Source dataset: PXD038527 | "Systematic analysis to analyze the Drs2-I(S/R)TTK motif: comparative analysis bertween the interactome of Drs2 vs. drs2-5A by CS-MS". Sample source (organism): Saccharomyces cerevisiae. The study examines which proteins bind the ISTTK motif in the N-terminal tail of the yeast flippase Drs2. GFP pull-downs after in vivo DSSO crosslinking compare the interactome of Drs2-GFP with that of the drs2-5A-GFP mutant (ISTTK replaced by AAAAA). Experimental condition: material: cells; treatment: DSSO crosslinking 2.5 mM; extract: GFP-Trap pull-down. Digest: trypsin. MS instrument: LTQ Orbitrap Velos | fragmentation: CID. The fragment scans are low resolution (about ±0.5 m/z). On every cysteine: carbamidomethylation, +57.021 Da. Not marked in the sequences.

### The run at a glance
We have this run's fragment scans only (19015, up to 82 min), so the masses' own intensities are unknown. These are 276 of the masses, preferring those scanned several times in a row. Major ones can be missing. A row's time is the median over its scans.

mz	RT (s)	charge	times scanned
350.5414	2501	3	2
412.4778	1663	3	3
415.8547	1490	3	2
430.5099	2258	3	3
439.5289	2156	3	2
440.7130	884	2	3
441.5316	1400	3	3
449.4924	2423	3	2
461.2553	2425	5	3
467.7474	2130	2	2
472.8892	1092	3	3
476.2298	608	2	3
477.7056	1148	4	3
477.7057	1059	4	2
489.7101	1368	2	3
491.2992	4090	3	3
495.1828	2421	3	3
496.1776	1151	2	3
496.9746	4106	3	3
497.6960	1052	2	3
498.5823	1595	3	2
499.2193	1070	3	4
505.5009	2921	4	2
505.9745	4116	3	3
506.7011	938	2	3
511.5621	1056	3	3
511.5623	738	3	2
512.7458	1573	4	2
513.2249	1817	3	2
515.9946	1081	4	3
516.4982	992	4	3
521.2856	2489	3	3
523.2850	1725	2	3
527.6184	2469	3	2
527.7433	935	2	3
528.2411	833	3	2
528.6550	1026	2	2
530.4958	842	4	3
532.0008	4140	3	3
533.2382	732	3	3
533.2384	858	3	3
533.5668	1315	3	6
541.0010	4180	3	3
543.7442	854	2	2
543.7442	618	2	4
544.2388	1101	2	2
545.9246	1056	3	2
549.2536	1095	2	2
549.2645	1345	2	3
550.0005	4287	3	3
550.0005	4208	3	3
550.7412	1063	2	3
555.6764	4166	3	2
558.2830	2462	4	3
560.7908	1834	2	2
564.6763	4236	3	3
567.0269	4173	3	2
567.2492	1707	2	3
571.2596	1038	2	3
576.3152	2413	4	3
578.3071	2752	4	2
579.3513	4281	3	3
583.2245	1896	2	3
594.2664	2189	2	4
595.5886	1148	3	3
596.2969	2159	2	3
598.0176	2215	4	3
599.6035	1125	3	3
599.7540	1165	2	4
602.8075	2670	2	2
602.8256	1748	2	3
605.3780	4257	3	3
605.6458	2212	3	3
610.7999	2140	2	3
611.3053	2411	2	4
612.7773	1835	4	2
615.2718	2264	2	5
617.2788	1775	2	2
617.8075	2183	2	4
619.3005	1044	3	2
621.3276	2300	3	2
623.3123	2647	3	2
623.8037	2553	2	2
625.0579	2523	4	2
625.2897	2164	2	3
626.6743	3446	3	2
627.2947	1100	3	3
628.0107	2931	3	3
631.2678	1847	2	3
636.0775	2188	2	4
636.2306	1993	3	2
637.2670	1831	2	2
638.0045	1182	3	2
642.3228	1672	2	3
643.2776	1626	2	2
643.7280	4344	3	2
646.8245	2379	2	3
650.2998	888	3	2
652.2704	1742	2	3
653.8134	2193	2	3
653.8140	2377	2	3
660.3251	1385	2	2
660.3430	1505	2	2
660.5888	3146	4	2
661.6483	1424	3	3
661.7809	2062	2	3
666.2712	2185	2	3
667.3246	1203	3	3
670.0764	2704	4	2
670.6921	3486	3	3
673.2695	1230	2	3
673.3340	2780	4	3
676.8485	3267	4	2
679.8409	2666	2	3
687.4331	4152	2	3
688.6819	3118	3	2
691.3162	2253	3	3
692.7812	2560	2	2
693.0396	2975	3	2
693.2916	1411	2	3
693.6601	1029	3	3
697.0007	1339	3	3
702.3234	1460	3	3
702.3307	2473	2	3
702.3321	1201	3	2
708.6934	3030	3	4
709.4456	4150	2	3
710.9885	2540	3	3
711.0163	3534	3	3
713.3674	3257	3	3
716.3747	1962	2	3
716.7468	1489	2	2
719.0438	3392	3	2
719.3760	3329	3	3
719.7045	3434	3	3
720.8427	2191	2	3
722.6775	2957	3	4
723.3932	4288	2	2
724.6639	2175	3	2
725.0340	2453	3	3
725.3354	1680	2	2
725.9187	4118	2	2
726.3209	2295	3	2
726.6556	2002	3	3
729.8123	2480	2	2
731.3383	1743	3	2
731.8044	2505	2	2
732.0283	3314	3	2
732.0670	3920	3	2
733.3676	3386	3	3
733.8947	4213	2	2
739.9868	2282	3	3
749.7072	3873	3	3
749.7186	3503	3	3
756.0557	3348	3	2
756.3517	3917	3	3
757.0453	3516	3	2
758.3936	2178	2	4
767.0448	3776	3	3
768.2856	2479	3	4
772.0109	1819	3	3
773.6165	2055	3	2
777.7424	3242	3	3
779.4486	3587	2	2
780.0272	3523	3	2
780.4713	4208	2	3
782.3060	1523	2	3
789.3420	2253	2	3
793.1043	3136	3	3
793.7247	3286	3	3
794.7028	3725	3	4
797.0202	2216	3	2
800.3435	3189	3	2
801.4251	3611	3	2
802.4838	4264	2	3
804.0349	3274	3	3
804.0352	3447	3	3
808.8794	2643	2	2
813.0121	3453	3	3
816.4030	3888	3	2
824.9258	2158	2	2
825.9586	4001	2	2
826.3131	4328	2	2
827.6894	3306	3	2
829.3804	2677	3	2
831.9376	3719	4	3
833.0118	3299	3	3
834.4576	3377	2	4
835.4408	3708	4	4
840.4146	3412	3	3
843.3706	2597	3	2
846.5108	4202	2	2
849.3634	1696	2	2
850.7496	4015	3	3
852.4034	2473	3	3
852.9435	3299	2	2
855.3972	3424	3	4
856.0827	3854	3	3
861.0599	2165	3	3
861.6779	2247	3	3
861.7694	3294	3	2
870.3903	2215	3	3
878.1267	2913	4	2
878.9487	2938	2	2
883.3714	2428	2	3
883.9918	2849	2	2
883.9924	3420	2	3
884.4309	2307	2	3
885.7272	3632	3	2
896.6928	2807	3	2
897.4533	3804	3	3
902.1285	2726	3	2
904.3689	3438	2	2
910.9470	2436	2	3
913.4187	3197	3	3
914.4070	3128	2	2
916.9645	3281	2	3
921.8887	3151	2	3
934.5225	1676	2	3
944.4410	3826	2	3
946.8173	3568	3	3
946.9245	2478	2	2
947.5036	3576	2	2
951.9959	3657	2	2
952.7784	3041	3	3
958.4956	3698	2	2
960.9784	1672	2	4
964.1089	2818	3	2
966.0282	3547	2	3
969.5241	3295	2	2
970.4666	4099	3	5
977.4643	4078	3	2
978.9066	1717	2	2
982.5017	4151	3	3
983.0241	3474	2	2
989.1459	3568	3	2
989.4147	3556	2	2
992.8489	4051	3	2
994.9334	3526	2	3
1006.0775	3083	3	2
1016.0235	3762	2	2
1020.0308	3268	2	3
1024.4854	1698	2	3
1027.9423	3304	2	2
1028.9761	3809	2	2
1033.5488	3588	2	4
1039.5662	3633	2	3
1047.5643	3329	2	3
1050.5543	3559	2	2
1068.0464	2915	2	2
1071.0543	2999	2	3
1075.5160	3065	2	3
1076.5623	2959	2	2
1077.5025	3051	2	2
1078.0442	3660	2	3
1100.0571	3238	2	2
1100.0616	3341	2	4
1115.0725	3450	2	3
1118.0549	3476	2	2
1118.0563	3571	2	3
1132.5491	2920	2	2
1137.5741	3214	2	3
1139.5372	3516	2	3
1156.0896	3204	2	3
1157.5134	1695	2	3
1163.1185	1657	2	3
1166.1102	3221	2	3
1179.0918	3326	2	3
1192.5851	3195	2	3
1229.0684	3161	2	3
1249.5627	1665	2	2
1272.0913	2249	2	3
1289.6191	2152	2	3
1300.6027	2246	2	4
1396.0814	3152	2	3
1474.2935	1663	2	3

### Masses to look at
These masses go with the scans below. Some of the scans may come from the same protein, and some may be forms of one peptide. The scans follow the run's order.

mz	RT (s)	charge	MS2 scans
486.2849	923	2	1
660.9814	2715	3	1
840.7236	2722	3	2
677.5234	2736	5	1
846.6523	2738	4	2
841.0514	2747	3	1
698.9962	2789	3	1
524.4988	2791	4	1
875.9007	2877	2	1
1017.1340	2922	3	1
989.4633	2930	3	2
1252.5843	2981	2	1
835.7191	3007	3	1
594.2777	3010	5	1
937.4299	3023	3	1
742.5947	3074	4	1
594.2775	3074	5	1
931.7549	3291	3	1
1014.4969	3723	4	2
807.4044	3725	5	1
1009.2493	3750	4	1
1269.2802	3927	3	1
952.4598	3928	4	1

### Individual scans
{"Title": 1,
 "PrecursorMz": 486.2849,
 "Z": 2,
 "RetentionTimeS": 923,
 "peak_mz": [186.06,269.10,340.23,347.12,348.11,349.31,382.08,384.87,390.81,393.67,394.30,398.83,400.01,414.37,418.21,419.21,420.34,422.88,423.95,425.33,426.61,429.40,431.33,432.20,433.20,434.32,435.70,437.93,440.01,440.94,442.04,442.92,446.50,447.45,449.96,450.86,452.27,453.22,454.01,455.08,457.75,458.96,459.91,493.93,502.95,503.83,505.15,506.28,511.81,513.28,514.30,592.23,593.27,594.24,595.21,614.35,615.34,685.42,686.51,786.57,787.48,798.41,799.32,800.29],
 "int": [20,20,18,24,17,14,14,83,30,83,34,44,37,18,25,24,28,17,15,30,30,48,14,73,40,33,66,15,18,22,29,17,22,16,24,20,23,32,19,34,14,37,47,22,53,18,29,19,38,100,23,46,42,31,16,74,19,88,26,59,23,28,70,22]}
Possible sequences:
1. NATATPIKR: near certain
Assigned peaks: 186.06 b2 | 269.10 b3-18 | 393.67 y7^2 | 429.40 y8^2 | 513.28 y4 | 514.30 y4+i | 614.35 y5 | 615.34 y5+i | 685.42 y6 | 686.51 y6+i | 786.57 y7 | 787.48 y7+i

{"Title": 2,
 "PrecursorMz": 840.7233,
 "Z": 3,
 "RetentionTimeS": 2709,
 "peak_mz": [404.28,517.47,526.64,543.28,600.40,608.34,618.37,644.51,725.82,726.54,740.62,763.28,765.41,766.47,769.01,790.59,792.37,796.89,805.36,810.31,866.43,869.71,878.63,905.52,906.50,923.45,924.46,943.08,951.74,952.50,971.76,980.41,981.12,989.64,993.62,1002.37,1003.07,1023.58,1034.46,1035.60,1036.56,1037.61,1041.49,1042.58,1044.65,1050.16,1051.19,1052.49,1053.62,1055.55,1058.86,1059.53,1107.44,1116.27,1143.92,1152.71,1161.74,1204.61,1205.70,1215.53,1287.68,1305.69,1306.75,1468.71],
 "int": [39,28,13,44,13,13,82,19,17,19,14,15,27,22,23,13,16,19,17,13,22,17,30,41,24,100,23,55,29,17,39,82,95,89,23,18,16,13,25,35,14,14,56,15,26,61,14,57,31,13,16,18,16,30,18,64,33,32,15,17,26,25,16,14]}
Possible sequences:
1. VVSEQPNSSLYTYEGTM(+15.99)TLNDR: near certain
Assigned peaks: 404.28 y3 | 543.28 b5 | 608.34 y10^2 | 618.37 y5 | 644.51 b12-18^2 | 740.62 y12^2 | 765.41 y6 | 790.59 b14-18^2 | 796.89 y13^2 | 866.43 y7 | 878.63 b16^2 | 923.45 y8 | 924.46 y8+i | 943.08 b17-18^2 | 989.64 y17^2 | 993.62 b18-18^2 | 1002.37 b18^2 | 1023.58 b10-18 | 1034.46 y9-18 | 1041.49 b10 | 1042.58 b10+i | 1044.65 y18-18^2 | 1050.16 b19-18^2 | 1052.49 y9 | 1116.27 b20^2 | 1161.74 y20^2 | 1204.61 b11 | 1205.70 b11+i | 1215.53 y10 | 1287.68 b12-18 | 1305.69 b12 | 1306.75 b12+i | 1468.71 b13

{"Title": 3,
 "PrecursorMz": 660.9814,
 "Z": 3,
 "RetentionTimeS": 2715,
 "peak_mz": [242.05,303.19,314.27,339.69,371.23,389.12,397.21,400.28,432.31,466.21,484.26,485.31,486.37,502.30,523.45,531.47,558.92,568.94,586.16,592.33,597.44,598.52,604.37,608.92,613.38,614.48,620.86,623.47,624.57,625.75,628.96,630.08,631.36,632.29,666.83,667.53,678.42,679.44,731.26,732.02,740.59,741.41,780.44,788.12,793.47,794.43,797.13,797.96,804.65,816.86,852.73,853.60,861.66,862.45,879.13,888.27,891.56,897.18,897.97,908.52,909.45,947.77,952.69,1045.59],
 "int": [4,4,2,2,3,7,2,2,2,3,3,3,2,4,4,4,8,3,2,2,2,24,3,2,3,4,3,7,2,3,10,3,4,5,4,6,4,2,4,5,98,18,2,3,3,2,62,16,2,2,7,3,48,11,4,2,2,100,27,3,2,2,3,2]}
Possible sequences:
1. STAEIFSEAHDDFVEKR: near certain
Assigned peaks: 303.19 y2 | 371.23 b4-18 | 389.12 b4 | 484.26 b5-18 | 502.30 b5 | 523.45 y8^2 | 558.92 y9^2 | 598.52 y15^3 | 623.47 y10^2 | 631.36 b6-18 | 666.83 y11^2 | 678.42 y5 | 679.44 y5+i | 740.59 y12^2 | 793.47 y6 | 794.43 y6+i | 797.13 y13^2 | 861.66 y14^2 | 897.18 y15^2 | 908.52 y7

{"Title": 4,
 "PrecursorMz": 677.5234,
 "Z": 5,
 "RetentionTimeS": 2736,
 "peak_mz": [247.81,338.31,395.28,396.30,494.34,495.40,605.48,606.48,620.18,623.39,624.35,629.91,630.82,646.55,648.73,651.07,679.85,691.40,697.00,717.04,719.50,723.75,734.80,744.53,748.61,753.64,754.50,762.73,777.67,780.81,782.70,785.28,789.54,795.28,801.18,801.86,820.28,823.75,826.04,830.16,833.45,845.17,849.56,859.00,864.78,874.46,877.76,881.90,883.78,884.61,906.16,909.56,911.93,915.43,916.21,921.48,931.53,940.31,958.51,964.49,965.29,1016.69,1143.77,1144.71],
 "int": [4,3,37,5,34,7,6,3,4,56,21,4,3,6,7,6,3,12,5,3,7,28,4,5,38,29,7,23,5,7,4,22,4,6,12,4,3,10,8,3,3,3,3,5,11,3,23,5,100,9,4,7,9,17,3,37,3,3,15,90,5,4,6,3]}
Possible sequences:
1. SCSIAGHCYIDKIPEDKTATVEDGIEVGYR: very likely
Assigned peaks: 338.31 y2 | 395.28 y3 | 396.30 y3+i | 494.34 y4 | 495.40 y4+i | 623.39 y5 | 624.35 y5+i | 753.64 b13^2 | 864.78 b23^3 | 883.78 b24^3 | 921.48 b25^3 | 940.31 y17^2 | 958.51 b26-18^3 or b26-17^3 | 964.49 b26^3

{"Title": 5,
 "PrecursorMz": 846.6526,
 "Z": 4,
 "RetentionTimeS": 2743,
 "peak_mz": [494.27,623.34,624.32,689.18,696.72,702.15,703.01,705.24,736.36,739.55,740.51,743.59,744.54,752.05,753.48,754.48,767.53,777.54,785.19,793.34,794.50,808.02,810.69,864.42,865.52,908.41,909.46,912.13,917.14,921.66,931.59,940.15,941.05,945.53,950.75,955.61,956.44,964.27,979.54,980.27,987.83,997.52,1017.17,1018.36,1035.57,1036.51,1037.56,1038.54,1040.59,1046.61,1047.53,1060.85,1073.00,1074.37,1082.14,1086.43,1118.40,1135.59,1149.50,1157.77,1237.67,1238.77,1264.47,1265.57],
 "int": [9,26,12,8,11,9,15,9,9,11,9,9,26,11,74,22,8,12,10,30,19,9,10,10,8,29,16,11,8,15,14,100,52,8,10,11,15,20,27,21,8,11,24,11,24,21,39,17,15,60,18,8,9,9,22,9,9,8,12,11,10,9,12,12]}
Same neutral mass as scan 4, in a different charge state and at about the same time. The peaks in common include scan 4's b13^2, y4, y5 and y17^2.
Possible sequences:
1. SCSIAGHCYIDKIPEDKTATVEDGIEVGYR: near certain
Assigned peaks: 494.27 y4 | 623.34 y5 | 624.32 y5+i | 736.36 y6 | 753.48 b13^2 | 793.34 y7 | 794.50 y7+i | 908.41 y8 | 909.46 y8+i | 940.15 y17^2 | 1037.56 y9 | 1046.61 y28^3 | 1060.85 y19^2 | 1149.50 b10 | 1237.67 y11 | 1264.47 b11 | 1265.57 b11+i

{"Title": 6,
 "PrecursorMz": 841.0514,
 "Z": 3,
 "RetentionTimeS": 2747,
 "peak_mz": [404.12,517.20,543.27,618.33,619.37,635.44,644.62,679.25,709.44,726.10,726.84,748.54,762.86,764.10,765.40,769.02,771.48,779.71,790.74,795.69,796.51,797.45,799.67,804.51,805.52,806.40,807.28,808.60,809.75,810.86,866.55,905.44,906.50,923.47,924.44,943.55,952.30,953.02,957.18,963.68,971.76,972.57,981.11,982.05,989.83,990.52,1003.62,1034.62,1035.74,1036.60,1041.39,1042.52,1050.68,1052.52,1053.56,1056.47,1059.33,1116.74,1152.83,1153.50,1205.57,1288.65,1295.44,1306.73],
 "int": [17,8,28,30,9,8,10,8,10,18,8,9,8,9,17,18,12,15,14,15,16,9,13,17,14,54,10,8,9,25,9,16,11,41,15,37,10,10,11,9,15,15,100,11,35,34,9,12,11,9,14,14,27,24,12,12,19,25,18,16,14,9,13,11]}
Compared with scan 2, the neutral mass is about 0.98 Da heavier. The peaks in common include that scan's b20^2, y3, y5, y6, y7, y8, y9 and y17^2.
Possible sequences:
1. VVSEQPN(+0.98)SSLYTYEGTM(+15.99)TLNDR: very likely
Assigned peaks: 404.12 y3 | 517.20 y4 | 543.27 b5 | 618.33 y5 | 619.37 y5+i | 765.40 y6 | 866.55 y7 | 905.44 y8-18 | 906.50 y8-18+i | 923.47 y8 | 924.44 y8+i | 943.55 b17-18^2 | 981.11 y17-18^2 | 989.83 y17^2 | 1042.52 b10 | 1050.68 b19-18^2 | 1052.52 y9 | 1053.56 y9+i | 1116.74 b20^2 | 1205.57 b11 | 1288.65 b12-18 | 1306.73 b12

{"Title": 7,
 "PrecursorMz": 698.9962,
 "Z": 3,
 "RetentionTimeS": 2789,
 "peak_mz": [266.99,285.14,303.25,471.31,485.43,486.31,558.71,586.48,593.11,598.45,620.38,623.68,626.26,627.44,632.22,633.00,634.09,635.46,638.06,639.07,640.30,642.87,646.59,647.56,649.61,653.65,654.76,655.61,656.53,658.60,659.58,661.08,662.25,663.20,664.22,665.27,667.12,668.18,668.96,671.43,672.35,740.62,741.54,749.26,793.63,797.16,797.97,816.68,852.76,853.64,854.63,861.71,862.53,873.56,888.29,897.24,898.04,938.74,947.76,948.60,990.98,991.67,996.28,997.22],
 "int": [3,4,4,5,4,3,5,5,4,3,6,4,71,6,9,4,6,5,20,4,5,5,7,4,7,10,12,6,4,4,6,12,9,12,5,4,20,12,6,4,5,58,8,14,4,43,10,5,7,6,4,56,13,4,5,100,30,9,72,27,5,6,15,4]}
Compared with scan 3, this peptide measures about 114.04 Da heavier. The peaks in common include that scan's y11^2, y12^2, y13^2 and y14^2.
Possible sequences:
1. NSTAEIFSEAHDDFVEKR: near certain
Assigned peaks: 632.22 y16^3 | 661.08 y17^3 | 667.12 y11^2 | 740.62 y12^2 | 797.16 y13^2 | 861.71 y14^2 | 897.24 y15^2 or b16^2 | 938.74 y16-18^2 | 947.76 y16^2 | 990.98 y17^2

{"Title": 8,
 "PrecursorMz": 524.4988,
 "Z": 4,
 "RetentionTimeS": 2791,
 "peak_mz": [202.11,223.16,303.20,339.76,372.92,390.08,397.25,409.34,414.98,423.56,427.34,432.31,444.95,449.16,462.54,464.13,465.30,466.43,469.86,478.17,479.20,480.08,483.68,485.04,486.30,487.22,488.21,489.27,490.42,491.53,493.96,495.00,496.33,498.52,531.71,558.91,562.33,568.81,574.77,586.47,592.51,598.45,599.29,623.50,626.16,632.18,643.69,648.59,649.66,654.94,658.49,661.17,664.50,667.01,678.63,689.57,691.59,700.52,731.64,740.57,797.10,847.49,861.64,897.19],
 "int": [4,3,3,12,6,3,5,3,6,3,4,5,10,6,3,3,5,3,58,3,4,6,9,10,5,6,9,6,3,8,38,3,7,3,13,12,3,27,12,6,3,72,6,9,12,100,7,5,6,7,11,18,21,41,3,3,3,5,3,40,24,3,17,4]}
Same neutral mass as scan 7, at another charge and at about the same time. The peaks in common include scan 7's y11^2, y12^2, y13^2, y14^2 and y16^3.
Possible sequences:
1. NSTAEIFSEAHDDFVEKR: near certain
Assigned peaks: 202.11 b2 | 339.76 y5^2 | 432.31 y3 | 444.95 y11^3 | 493.96 y12^3 | 531.71 y13^3 | 558.91 y9^2 | 574.77 y14^3 | 598.45 y15^3 | 623.50 y10^2 | 632.18 y16^3 | 661.17 y17^3 or y5-17 | 667.01 y11^2 | 740.57 y12^2 | 797.10 y13^2 | 861.64 y14^2

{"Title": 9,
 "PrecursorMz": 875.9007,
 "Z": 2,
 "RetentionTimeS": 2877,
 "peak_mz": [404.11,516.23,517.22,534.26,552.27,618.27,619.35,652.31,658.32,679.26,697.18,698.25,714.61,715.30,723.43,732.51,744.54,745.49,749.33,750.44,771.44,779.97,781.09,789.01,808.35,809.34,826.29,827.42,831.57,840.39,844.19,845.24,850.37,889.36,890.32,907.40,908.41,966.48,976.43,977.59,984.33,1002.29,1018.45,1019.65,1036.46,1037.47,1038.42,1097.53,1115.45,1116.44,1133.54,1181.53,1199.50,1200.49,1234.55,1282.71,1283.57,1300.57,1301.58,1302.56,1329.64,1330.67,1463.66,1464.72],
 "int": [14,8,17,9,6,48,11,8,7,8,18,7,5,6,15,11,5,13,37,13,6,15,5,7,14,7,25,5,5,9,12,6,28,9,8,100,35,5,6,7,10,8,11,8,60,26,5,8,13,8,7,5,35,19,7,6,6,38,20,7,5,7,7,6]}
Against scan 6, the neutral mass is about 770.35 Da lighter. Recurring here: that scan's y3, y4 and y5.
Possible sequences:
1. SSLYTYEGTMTLNDR: near certain
Assigned peaks: 404.11 y3 | 517.22 y4 | 534.26 b5-18 | 552.27 b5 | 618.27 y5 | 619.35 y5+i | 697.18 b6-18 | 715.30 b6 | 723.43 y12-18^2 | 732.51 y12^2 | 749.33 y6 | 750.44 y6+i | 779.97 y13-18^2 | 789.01 y13^2 | 826.29 b7-18 | 827.42 b7-18+i | 844.19 b7 | 845.24 b7+i | 850.37 y7 | 889.36 y8-18 | 907.40 y8 | 908.41 y8+i | 984.33 b9-18 | 1002.29 b9 | 1018.45 y9-18 | 1036.46 y9 | 1037.47 y9+i | 1115.45 b10-18 | 1116.44 b10-18+i | 1133.54 b10 | 1181.53 y10-18 | 1199.50 y10 | 1200.49 y10+i | 1234.55 b11 | 1300.57 y11 | 1301.58 y11+i | 1329.64 b12-18 | 1463.66 y12 | 1464.72 y12+i

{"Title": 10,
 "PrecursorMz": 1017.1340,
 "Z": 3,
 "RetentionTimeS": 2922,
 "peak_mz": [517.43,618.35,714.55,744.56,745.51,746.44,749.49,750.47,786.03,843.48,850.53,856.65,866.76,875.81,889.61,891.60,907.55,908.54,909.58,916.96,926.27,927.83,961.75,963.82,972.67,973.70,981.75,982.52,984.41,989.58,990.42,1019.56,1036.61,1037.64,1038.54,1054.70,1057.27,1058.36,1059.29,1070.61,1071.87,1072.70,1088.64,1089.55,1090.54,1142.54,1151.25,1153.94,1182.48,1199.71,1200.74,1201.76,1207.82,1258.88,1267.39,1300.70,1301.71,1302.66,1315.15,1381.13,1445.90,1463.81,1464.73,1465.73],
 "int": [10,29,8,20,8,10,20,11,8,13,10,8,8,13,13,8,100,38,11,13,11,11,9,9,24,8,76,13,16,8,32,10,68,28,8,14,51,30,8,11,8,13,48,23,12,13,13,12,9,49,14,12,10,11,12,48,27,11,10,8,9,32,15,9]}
Compared with scan 9, the neutral mass is about 1298.59 Da heavier. Recurring here: scan 9's y5, y6, y7, y8, y9, y10, y11 and y12.
Possible sequences:
1. NMN(+0.98)GKVVSEQPNSSLYTYEGTMTLNDR: toss-up
2. N(+0.98)MNGKVVSEQPNSSLYTYEGTMTLNDR: long shot
Assigned peaks (first sequence): 517.43 y4 | 618.35 y5 | 744.56 b7 | 745.51 b7+i | 749.49 y6 | 750.47 y6+i | 850.53 y7 | 866.76 b16-18^2 | 875.81 b16^2 or y15^2 | 907.55 y8 | 908.54 y8+i | 926.27 b17^2 | 981.75 y17^2 | 1019.56 y9-17 | 1036.61 y9 | 1037.64 y9+i | 1070.61 b10-18 | 1088.64 b10 | 1089.55 b10+i | 1151.25 b21^2 | 1153.94 y20^2 | 1199.71 y10 | 1200.74 y10+i | 1207.82 b22-18^2 | 1267.39 b23^2 | 1300.70 y11 | 1301.71 y11+i | 1463.81 y12 | 1464.73 y12+i

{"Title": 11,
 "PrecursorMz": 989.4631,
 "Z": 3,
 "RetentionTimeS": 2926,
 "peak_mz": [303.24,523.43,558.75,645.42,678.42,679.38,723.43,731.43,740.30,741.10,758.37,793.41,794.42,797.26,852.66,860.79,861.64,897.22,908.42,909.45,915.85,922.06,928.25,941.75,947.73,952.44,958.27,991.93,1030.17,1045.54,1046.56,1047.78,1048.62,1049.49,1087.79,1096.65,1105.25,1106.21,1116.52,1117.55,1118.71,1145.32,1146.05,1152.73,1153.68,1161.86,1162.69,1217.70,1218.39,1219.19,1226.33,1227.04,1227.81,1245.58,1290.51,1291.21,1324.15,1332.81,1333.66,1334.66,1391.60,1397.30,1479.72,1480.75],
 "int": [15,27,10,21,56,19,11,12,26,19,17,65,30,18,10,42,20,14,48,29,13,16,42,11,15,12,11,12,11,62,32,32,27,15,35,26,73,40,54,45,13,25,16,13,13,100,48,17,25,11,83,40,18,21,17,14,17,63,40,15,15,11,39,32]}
Relative to scan 3, the neutral mass is about 985.45 Da heavier. Shared peaks include that scan's y2, y5, y6, y7, y8^2, y9^2, y13^2 and y15^2.
Possible sequences:
1. ANSDKELNNSTAEIFSEAHDDFVEKR: near certain
Assigned peaks: 303.24 y2 | 523.43 y8^2 | 558.75 y9^2 | 645.42 b6 | 678.42 y5 | 679.38 y5+i | 740.30 b7-18 or y12^2 | 758.37 b7 | 793.41 y6 | 794.42 y6+i | 797.26 y13^2 | 852.66 b16-18^2 or y14-18^2 | 897.22 y15^2 | 908.42 y7 | 909.45 y7+i | 947.73 y16^2 | 952.44 b18-18^2 | 1030.17 b19^2 | 1045.54 y8 | 1046.56 y8+i | 1047.78 y18^2 | 1087.79 b20^2 | 1105.25 y19^2 | 1116.52 y9 | 1117.55 y9+i | 1145.32 b21^2 | 1152.73 y20-18^2 | 1161.86 y20^2 | 1226.33 y21^2 | 1245.58 y10 or b12 | 1290.51 y22^2 | 1332.81 b24^2 | 1391.60 y24^2 | 1479.72 y12 | 1480.75 y12+i

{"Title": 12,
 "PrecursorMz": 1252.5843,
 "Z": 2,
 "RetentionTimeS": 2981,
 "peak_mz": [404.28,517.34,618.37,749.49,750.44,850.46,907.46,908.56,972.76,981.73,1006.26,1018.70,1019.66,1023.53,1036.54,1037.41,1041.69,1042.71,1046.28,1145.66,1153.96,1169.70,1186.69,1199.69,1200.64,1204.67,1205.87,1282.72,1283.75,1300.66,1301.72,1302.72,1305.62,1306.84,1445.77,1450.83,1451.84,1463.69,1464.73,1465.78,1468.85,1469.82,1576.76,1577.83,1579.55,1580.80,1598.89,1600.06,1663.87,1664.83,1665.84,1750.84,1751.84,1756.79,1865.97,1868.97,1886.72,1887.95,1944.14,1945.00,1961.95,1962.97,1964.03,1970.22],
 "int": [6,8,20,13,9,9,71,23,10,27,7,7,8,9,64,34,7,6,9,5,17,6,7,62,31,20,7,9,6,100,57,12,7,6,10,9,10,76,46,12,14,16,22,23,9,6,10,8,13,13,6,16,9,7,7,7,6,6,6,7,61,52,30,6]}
Relative to scan 2, this peptide measures about 15.99 Da lighter. The peaks in common include that scan's b10, b11, b12, b13, y3 and y5. Moved by the same mass: that scan's y6 to 749.49, y7 to 850.46, y8 to 907.46, y9 to 1036.54, y10 to 1199.69.
Possible sequences:
1. VVSEQPNSSLYTYEGTMTLNDR: near certain
Assigned peaks: 404.28 y3 | 517.34 y4 | 618.37 y5 | 749.49 y6 | 850.46 y7 | 907.46 y8 | 908.56 y8+i | 981.73 y17^2 | 1023.53 b10-18 | 1036.54 y9 | 1037.41 y9+i | 1041.69 b10 | 1042.71 b10+i | 1153.96 y20^2 | 1186.69 b11-18 | 1199.69 y10 | 1200.64 y10+i | 1204.67 b11 | 1205.87 b11+i | 1282.72 y11-18 | 1283.75 y11-18+i | 1300.66 y11 | 1301.72 y11+i | 1305.62 b12 | 1445.77 y12-18 | 1450.83 b13-18 | 1463.69 y12 | 1464.73 y12+i | 1468.85 b13 | 1469.82 b13+i | 1576.76 y13 | 1577.83 y13+i | 1663.87 y14 | 1664.83 y14+i | 1750.84 y15 | 1751.84 y15+i | 1868.97 b17-18 | 1961.95 y17 | 1962.97 y17+i

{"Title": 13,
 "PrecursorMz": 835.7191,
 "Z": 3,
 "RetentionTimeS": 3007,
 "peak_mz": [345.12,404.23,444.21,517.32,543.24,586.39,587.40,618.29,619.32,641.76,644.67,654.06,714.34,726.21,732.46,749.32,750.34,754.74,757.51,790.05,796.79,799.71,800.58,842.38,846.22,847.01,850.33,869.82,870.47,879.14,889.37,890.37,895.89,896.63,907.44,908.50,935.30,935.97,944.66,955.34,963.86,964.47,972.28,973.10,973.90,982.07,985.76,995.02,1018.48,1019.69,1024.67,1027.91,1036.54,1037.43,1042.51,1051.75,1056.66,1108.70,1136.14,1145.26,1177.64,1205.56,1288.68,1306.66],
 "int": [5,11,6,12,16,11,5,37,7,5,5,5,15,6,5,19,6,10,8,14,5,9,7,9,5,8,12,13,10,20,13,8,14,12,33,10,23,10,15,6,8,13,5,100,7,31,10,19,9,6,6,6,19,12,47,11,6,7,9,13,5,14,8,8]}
Against scan 12, this peptide measures about 0.98 Da heavier. Recurring here: scan 12's y3, y4, y5, y6, y7, y8, y9 and y17^2.
Possible sequences:
1. VVSEQPN(+0.98)SSLYTYEGTMTLNDR: very likely
Assigned peaks: 404.23 y3 | 517.32 y4 | 543.24 b5 | 618.29 y5 | 619.32 y5+i | 641.76 y11-18^2 | 749.32 y6 | 750.34 y6+i | 799.71 b14^2 | 842.38 b8 | 850.33 y7 | 879.14 b16^2 | 889.37 y8-18 | 907.44 y8 | 908.50 y8+i | 944.66 b17^2 | 973.10 y17-18^2 | 982.07 y17^2 | 995.02 b18^2 | 1018.48 y9-18 | 1036.54 y9 | 1037.43 y9+i | 1042.51 b10 | 1051.75 b19^2 | 1108.70 b20^2 | 1205.56 b11 | 1288.68 b12-18 | 1306.66 b12

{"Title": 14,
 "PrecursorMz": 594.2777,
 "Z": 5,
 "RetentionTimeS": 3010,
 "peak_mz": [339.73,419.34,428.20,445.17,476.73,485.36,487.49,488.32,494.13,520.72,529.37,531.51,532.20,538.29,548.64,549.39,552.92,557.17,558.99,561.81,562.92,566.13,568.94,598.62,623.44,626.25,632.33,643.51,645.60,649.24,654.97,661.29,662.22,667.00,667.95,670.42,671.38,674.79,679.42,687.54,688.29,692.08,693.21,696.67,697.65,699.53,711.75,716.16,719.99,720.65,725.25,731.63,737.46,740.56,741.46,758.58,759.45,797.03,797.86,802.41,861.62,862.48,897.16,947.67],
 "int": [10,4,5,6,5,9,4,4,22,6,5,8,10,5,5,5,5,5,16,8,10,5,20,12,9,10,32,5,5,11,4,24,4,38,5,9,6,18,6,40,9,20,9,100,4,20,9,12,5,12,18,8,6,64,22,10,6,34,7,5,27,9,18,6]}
Possible sequences:
1. AN(+0.98)SDKELNNSTAEIFSEAHDDFVEKR: toss-up
2. ANSDKELNN(+0.98)STAEIFSEAHDDFVEKR: long shot
3. ANSDKELN(+0.98)NSTAEIFSEAHDDFVEKR: long shot
Assigned peaks (first sequence): 339.73 y5^2 | 531.51 y4 | 558.99 y9^2 | 598.62 y15^3 | 632.33 y16^3 | 661.29 y17^3 or y5-17 | 667.00 y11^2 | 687.54 b19^3 | 688.29 b13^2 | 740.56 y12^2 | 797.03 y13^2 | 861.62 y14^2 | 897.16 y15^2 | 947.67 y16^2

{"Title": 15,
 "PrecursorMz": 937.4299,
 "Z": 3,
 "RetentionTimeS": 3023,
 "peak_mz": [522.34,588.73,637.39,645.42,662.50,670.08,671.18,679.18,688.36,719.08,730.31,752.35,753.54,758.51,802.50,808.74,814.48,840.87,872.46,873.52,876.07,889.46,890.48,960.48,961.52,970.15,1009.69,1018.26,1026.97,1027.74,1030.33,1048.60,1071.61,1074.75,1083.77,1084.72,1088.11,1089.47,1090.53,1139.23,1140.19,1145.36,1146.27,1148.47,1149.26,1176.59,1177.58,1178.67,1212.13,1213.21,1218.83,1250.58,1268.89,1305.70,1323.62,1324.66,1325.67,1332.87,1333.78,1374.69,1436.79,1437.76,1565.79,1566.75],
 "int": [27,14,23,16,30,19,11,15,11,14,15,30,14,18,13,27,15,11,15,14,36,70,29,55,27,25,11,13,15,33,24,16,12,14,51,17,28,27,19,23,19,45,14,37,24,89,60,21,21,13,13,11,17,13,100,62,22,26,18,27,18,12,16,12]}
Against scan 11, the neutral mass is about 156.10 Da lighter. Shared peaks include that scan's b6, b7, b19^2, b21^2 and b24^2. Moved by the same mass: scan 11's y5 to 522.34 (y4 here), y6 to 637.39 (y5 here), y7 to 752.35 (y6 here), y8 to 889.46 (y7 here), y9 to 960.48 (y8 here).
Possible sequences:
1. ANSDKELNNSTAEIFSEAHDDFVEK: near certain
Assigned peaks: 522.34 y4 | 637.39 y5 | 645.42 b6 | 662.50 y11^2 | 719.08 y12^2 | 752.35 y6 | 753.54 y6+i | 758.51 b7 | 872.46 b8 | 876.07 y23^3 | 889.46 y7 | 890.48 y7+i | 960.48 y8 | 970.15 y17^2 | 1026.97 y18^2 | 1030.33 b19^2 | 1083.77 y19^2 | 1089.47 y9 | 1090.53 y9+i | 1139.23 y20-18^2 | 1145.36 b21^2 | 1148.47 y20^2 | 1176.59 y10 | 1177.58 y10+i | 1212.13 y21^2 | 1218.83 b22^2 | 1323.62 y11 | 1324.66 y11+i | 1332.87 b24^2 | 1374.69 b13 | 1436.79 y12 | 1437.76 y12+i | 1565.79 y13 | 1566.75 y13+i

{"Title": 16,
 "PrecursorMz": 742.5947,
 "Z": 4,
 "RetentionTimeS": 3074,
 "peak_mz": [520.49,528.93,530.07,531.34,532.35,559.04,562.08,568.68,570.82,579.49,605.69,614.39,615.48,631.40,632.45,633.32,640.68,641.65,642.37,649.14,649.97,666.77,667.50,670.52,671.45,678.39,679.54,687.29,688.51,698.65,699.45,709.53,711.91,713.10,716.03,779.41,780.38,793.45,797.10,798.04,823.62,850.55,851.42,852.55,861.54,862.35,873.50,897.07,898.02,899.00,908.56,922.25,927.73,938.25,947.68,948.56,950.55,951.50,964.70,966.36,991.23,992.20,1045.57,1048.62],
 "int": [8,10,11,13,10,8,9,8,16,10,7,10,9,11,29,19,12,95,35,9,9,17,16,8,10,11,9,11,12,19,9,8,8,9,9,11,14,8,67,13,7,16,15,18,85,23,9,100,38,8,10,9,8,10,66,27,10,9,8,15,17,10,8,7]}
Possible sequences:
1. AN(+0.98)SDKELNNSTAEIFSEAHDDFVEKR: toss-up
2. ANSDKELN(+0.98)NSTAEIFSEAHDDFVEKR: long shot
3. ANSDKELNN(+0.98)STAEIFSEAHDDFVEKR: long shot
Assigned peaks (first sequence): 531.34 y4 | 678.39 y5 | 688.51 b13^2 | 793.45 y6 | 797.10 y13^2 | 861.54 y14^2 | 873.50 b8 | 897.07 y15^2 | 908.56 y7 | 947.68 y16^2 | 991.23 y17^2 | 1045.57 y8

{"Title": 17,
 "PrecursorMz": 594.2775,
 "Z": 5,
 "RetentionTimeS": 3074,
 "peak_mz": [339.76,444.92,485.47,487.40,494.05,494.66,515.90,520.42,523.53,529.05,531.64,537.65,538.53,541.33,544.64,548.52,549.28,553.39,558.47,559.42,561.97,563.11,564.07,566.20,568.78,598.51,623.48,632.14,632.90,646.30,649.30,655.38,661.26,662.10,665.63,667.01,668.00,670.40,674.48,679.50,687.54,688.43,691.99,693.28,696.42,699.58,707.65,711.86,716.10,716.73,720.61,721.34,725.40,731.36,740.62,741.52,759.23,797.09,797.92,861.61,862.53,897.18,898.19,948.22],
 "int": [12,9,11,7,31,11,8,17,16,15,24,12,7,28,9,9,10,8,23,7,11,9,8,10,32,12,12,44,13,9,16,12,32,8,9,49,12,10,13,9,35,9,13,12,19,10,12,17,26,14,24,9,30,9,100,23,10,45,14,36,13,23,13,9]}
Against scan 7, this peptide measures about 872.38 Da heavier. Shared peaks include scan 7's y11^2, y12^2, y13^2, y14^2, y16^3 and y17^3.
Possible sequences:
1. AN(+0.98)SDKELNNSTAEIFSEAHDDFVEKR: likely
2. ANSDKELNN(+0.98)STAEIFSEAHDDFVEKR: long shot
3. ANSDKELN(+0.98)NSTAEIFSEAHDDFVEKR: long shot
Assigned peaks (first sequence): 632.14 y16^3 | 646.30 b6 | 661.26 y17^3 | 667.01 y11^2 | 687.54 b19^3 | 740.62 y12^2 | 759.23 b7 | 797.09 y13^2 | 861.61 y14^2 | 897.18 y15^2

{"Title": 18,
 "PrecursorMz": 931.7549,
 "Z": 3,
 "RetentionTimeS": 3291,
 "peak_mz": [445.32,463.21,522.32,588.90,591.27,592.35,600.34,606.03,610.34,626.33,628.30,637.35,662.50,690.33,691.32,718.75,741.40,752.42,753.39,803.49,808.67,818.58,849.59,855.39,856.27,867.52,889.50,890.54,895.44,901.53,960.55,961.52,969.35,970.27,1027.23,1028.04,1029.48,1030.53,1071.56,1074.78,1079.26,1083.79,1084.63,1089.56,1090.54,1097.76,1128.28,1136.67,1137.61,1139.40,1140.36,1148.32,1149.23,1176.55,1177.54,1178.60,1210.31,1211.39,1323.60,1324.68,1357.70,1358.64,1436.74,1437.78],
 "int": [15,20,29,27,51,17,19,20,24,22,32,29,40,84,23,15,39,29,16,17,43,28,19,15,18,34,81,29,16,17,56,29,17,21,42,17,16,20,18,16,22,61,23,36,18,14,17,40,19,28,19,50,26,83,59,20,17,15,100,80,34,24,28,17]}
Compared with scan 15, the neutral mass is about 17.03 Da lighter. Shared peaks include scan 15's y11, y11^2, y12, y12^2, y17^2, y18^2, y19^2 and y20^2. Moved by the same mass, divided by the ion's charge: scan 15's b6 to 628.30, b7 to 741.40, b8 to 855.39, b13 to 1357.70, b21^2 to 1136.67.
Possible sequences:
1. AN(-17.03)SDKELNNSTAEIFSEAHDDFVEK: likely
Assigned peaks: 445.32 y7^2 | 522.32 y4 | 588.90 y10^2 | 600.34 a6 | 606.03 b12-18^2 | 610.34 b6-18 | 628.30 b6 | 637.35 y5 | 662.50 y11^2 | 718.75 y12^2 | 741.40 b7 | 752.42 y6 | 753.39 y6+i | 808.67 y21^3 | 855.39 b8 | 889.50 y7 | 890.54 y7+i | 960.55 y8 | 961.52 y8+i | 970.27 y17^2 | 1027.23 y18^2 | 1071.56 y9-18 | 1079.26 b20^2 | 1083.79 y19^2 | 1089.56 y9 | 1090.54 y9+i | 1136.67 b21^2 | 1148.32 y20^2 | 1176.55 y10 | 1177.54 y10+i | 1210.31 b22^2 | 1323.60 y11 | 1324.68 y11+i | 1357.70 b13 | 1358.64 b13+i | 1436.74 y12 | 1437.78 y12+i

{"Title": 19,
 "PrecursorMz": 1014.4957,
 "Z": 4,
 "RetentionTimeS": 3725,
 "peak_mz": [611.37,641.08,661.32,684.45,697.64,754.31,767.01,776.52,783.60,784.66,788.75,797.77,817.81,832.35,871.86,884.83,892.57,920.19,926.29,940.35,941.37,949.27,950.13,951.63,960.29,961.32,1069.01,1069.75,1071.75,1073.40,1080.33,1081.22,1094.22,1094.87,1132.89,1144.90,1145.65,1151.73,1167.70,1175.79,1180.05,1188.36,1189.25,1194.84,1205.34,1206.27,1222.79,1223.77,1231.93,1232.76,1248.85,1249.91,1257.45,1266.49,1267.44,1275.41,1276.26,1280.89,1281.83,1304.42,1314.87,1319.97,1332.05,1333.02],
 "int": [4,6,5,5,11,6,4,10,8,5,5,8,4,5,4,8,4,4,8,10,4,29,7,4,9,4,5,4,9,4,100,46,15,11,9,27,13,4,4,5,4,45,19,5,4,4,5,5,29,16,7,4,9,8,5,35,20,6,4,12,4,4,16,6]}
Possible sequences:
1. VKSEEPIPADTIILSSSEPEGLCYIETANLDGETNLK with a sodium ion in place of a proton (+21.982 Da); the site is not settled: toss-up
Assigned peaks: 661.32 y6 | 697.64 b13^2 | 776.52 y7 | 783.60 b7 | 784.66 b7+i | 884.83 b17^2 | 940.35 b18-18^2 | 949.27 b18^2 | 951.63 b9 | 1080.33 y19^2 | 1144.90 y20^2 | 1167.70 b11 | 1175.79 y11 | 1188.36 y21^2 | 1231.93 y22^2 | 1275.41 y23^2 | 1280.89 b12 | 1281.83 b12+i | 1332.05 y24^2

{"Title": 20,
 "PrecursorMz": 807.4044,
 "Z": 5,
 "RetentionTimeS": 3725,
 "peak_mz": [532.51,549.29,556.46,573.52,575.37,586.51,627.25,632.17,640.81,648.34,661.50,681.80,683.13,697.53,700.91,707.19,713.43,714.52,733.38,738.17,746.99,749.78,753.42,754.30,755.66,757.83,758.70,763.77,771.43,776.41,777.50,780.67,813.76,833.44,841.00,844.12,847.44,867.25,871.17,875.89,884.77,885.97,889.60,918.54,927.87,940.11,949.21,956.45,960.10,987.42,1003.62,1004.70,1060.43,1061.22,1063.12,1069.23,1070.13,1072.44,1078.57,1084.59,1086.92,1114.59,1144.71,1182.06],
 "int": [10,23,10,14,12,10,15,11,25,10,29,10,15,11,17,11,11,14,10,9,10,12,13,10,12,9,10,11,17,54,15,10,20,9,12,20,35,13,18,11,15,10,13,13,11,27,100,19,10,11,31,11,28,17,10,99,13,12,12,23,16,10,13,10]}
Possible sequences:
1. VKSEEPIPADTIILSSSEPEGLCYIETANLDGETNLK: very likely
Assigned peaks: 573.52 b5 | 661.50 y6 | 697.53 b13^2 | 776.41 y7 | 777.50 y7+i | 884.77 b17^2 | 889.60 y8 | 949.21 b18^2 | 1003.62 y9 | 1004.70 y9+i | 1069.23 y19^2

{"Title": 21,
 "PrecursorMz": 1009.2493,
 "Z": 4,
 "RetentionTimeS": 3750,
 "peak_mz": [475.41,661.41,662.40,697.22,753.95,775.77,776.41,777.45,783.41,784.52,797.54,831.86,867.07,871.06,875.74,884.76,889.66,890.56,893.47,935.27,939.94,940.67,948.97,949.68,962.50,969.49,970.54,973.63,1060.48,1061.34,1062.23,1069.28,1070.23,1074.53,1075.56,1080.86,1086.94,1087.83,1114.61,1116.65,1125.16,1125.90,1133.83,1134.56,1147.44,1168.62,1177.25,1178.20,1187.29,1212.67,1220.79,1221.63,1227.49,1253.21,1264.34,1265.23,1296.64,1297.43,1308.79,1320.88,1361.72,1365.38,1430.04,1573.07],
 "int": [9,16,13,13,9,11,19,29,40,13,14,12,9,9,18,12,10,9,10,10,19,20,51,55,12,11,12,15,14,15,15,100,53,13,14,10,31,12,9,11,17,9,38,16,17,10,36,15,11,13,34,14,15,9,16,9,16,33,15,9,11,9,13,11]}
Possible sequences:
1. VKSEEPIPADTIILSSSEPEGLCYIETAN(+0.98)LDGETNLK: toss-up
2. VKSEEPIPADTIILSSSEPEGLCYIETANLDGETNLK as its M+1 isotope: long shot
3. VKSEEPIPADTIILSSSEPEGLCYIETANLDGETN(+0.98)LK: long shot
Assigned peaks (first sequence): 475.41 y4 | 661.41 y6 | 753.95 b14^2 | 776.41 y7 | 783.41 b7 | 784.52 b7+i | 797.54 b15^2 | 884.76 b17^2 | 889.66 y8 | 948.97 b18^2 | 1062.23 b20^2 | 1069.28 y19^2 | 1075.56 y10 | 1133.83 y20^2 | 1147.44 b22^2 | 1177.25 y21^2 | 1220.79 y22^2 | 1227.49 b23^2 | 1308.79 b24^2 | 1365.38 b25^2 | 1430.04 b26^2

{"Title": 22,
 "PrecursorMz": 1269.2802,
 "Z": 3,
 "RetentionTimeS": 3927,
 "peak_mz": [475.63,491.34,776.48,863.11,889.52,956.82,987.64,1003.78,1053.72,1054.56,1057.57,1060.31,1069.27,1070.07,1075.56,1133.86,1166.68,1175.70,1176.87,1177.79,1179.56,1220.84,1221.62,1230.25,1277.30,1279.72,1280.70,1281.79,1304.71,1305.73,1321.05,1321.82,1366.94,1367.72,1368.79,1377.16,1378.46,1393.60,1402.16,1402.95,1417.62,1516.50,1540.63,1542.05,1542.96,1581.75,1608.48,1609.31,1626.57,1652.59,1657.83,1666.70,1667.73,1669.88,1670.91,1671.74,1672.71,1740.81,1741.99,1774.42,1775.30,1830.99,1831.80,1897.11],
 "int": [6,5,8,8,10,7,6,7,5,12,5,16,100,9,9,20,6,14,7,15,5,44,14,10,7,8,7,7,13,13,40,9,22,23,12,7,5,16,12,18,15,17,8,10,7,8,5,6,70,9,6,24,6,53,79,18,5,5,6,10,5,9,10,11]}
Relative to scan 20, this peptide measures about 227.17 Da lighter. The peaks in common include scan 20's y7, y8 and y19^2.
Possible sequences:
1. SEEPIPADTIILSSSEPEGLCYIETANLDGETNLK: very likely
Assigned peaks: 776.48 y7 | 889.52 y8 | 1053.72 b10 | 1057.57 y10-17 | 1060.31 y19-18^2 | 1069.27 y19^2 | 1133.86 y20^2 | 1166.68 b11 | 1175.70 y11 | 1176.87 y11+i | 1220.84 y22^2 | 1279.72 b12 | 1280.70 b12+i | 1304.71 y12 | 1305.73 y12+i | 1321.05 y24^2 | 1366.94 b25^2 | 1377.16 y25^2 | 1402.16 b26^2 | 1542.05 y28^2 | 1666.70 b31^2 | 1669.88 b16 | 1740.81 y15 | 1741.99 y15+i

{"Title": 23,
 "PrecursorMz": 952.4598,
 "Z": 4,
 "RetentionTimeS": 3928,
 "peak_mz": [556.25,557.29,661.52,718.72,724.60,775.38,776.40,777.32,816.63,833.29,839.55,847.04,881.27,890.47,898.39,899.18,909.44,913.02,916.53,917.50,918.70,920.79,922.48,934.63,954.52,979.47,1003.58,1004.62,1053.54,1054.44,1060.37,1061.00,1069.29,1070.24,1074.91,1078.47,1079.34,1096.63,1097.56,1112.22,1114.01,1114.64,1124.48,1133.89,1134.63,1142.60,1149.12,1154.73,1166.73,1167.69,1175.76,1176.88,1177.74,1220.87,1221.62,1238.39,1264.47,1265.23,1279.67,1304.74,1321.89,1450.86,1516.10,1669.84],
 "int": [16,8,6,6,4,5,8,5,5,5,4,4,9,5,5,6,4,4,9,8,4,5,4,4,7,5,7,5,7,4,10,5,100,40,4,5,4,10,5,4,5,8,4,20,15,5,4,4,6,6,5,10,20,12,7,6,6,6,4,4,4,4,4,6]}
Possible sequences:
1. SEEPIPADTIILSSSEPEGLCYIETANLDGETNLK as its M+1 isotope: likely
2. SEEPIPADTIILSSSEPEGLCYIETAN(+0.98)LDGETNLK: long shot
3. SEEPIPADTIILSSSEPEGLCYIETANLDGETN(+0.98)LK: long shot
Assigned peaks (first sequence): 556.25 b5 | 661.52 y6 | 776.40 y7 | 777.32 y7+i | 839.55 b8 | 922.48 b9-18 | 1003.58 y9 | 1004.62 y9+i | 1053.54 b10 | 1054.44 b10+i | 1060.37 y19-18^2 or y19-17^2 | 1069.29 y19^2 | 1133.89 y20^2 | 1166.73 b11 | 1175.76 y11 | 1176.88 y21^2 | 1220.87 y22^2 | 1279.67 b12 | 1304.74 y12 | 1669.84 b16

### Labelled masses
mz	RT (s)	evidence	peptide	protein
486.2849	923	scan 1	NATATPIKR	DRS2
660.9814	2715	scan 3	STAEIFSEAHDDFVEKR	DRS2
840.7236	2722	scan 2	VVSEQPNSSLYTYEGTM(+15.99)TLNDR	DRS2
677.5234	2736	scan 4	SCSIAGHCYIDKIPEDKTATVEDGIEVGYR	DRS2
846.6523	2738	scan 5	SCSIAGHCYIDKIPEDKTATVEDGIEVGYR	DRS2
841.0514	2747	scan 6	VVSEQPN(+0.98)SSLYTYEGTM(+15.99)TLNDR	DRS2
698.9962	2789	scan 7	NSTAEIFSEAHDDFVEKR	DRS2
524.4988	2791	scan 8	NSTAEIFSEAHDDFVEKR	DRS2
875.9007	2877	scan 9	SSLYTYEGTMTLNDR	DRS2
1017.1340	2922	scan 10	NMN(+0.98)GKVVSEQPNSSLYTYEGTMTLNDR (uncertain)	DRS2, if the peptide is right
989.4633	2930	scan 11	ANSDKELNNSTAEIFSEAHDDFVEKR	DRS2
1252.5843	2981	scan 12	VVSEQPNSSLYTYEGTMTLNDR	DRS2
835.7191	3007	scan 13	VVSEQPN(+0.98)SSLYTYEGTMTLNDR	DRS2
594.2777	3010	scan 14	AN(+0.98)SDKELNNSTAEIFSEAHDDFVEKR (site uncertain)	DRS2
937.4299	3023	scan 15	ANSDKELNNSTAEIFSEAHDDFVEK	DRS2
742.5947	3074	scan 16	AN(+0.98)SDKELNNSTAEIFSEAHDDFVEKR (site uncertain)	DRS2
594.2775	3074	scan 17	AN(+0.98)SDKELNNSTAEIFSEAHDDFVEKR (site uncertain)	DRS2
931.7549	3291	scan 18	AN(-17.03)SDKELNNSTAEIFSEAHDDFVEK (uncertain)	DRS2, if the peptide is right
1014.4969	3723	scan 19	VKSEEPIPADTIILSSSEPEGLCYIETANLDGETNLK + a sodium ion in place of a proton (+21.982 Da) (site open) (only a guess)	DRS2, if the peptide is right
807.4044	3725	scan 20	VKSEEPIPADTIILSSSEPEGLCYIETANLDGETNLK	DRS2
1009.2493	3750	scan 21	VKSEEPIPADTIILSSSEPEGLCYIETAN(+0.98)LDGETNLK (only a guess)	DRS2, if the peptide is right
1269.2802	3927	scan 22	SEEPIPADTIILSSSEPEGLCYIETANLDGETNLK	DRS2
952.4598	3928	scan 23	SEEPIPADTIILSSSEPEGLCYIETANLDGETNLK as its M+1 isotope (uncertain)	DRS2

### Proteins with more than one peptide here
- Scans 1, 2, 3, 4, 5, 6, 7, 8, 9, 11, 12, 13, 14, 15, 16, 17, 20, 22 and 23: 10 peptides of Phospholipid-transporting ATPase DRS2 (DRS2, P39524). These scans cover residues 273-298, 310-346, 370-391, 429-437 and 574-603 of its 1355 residues. Scans 10, 18, 19 and 21 may belong here too.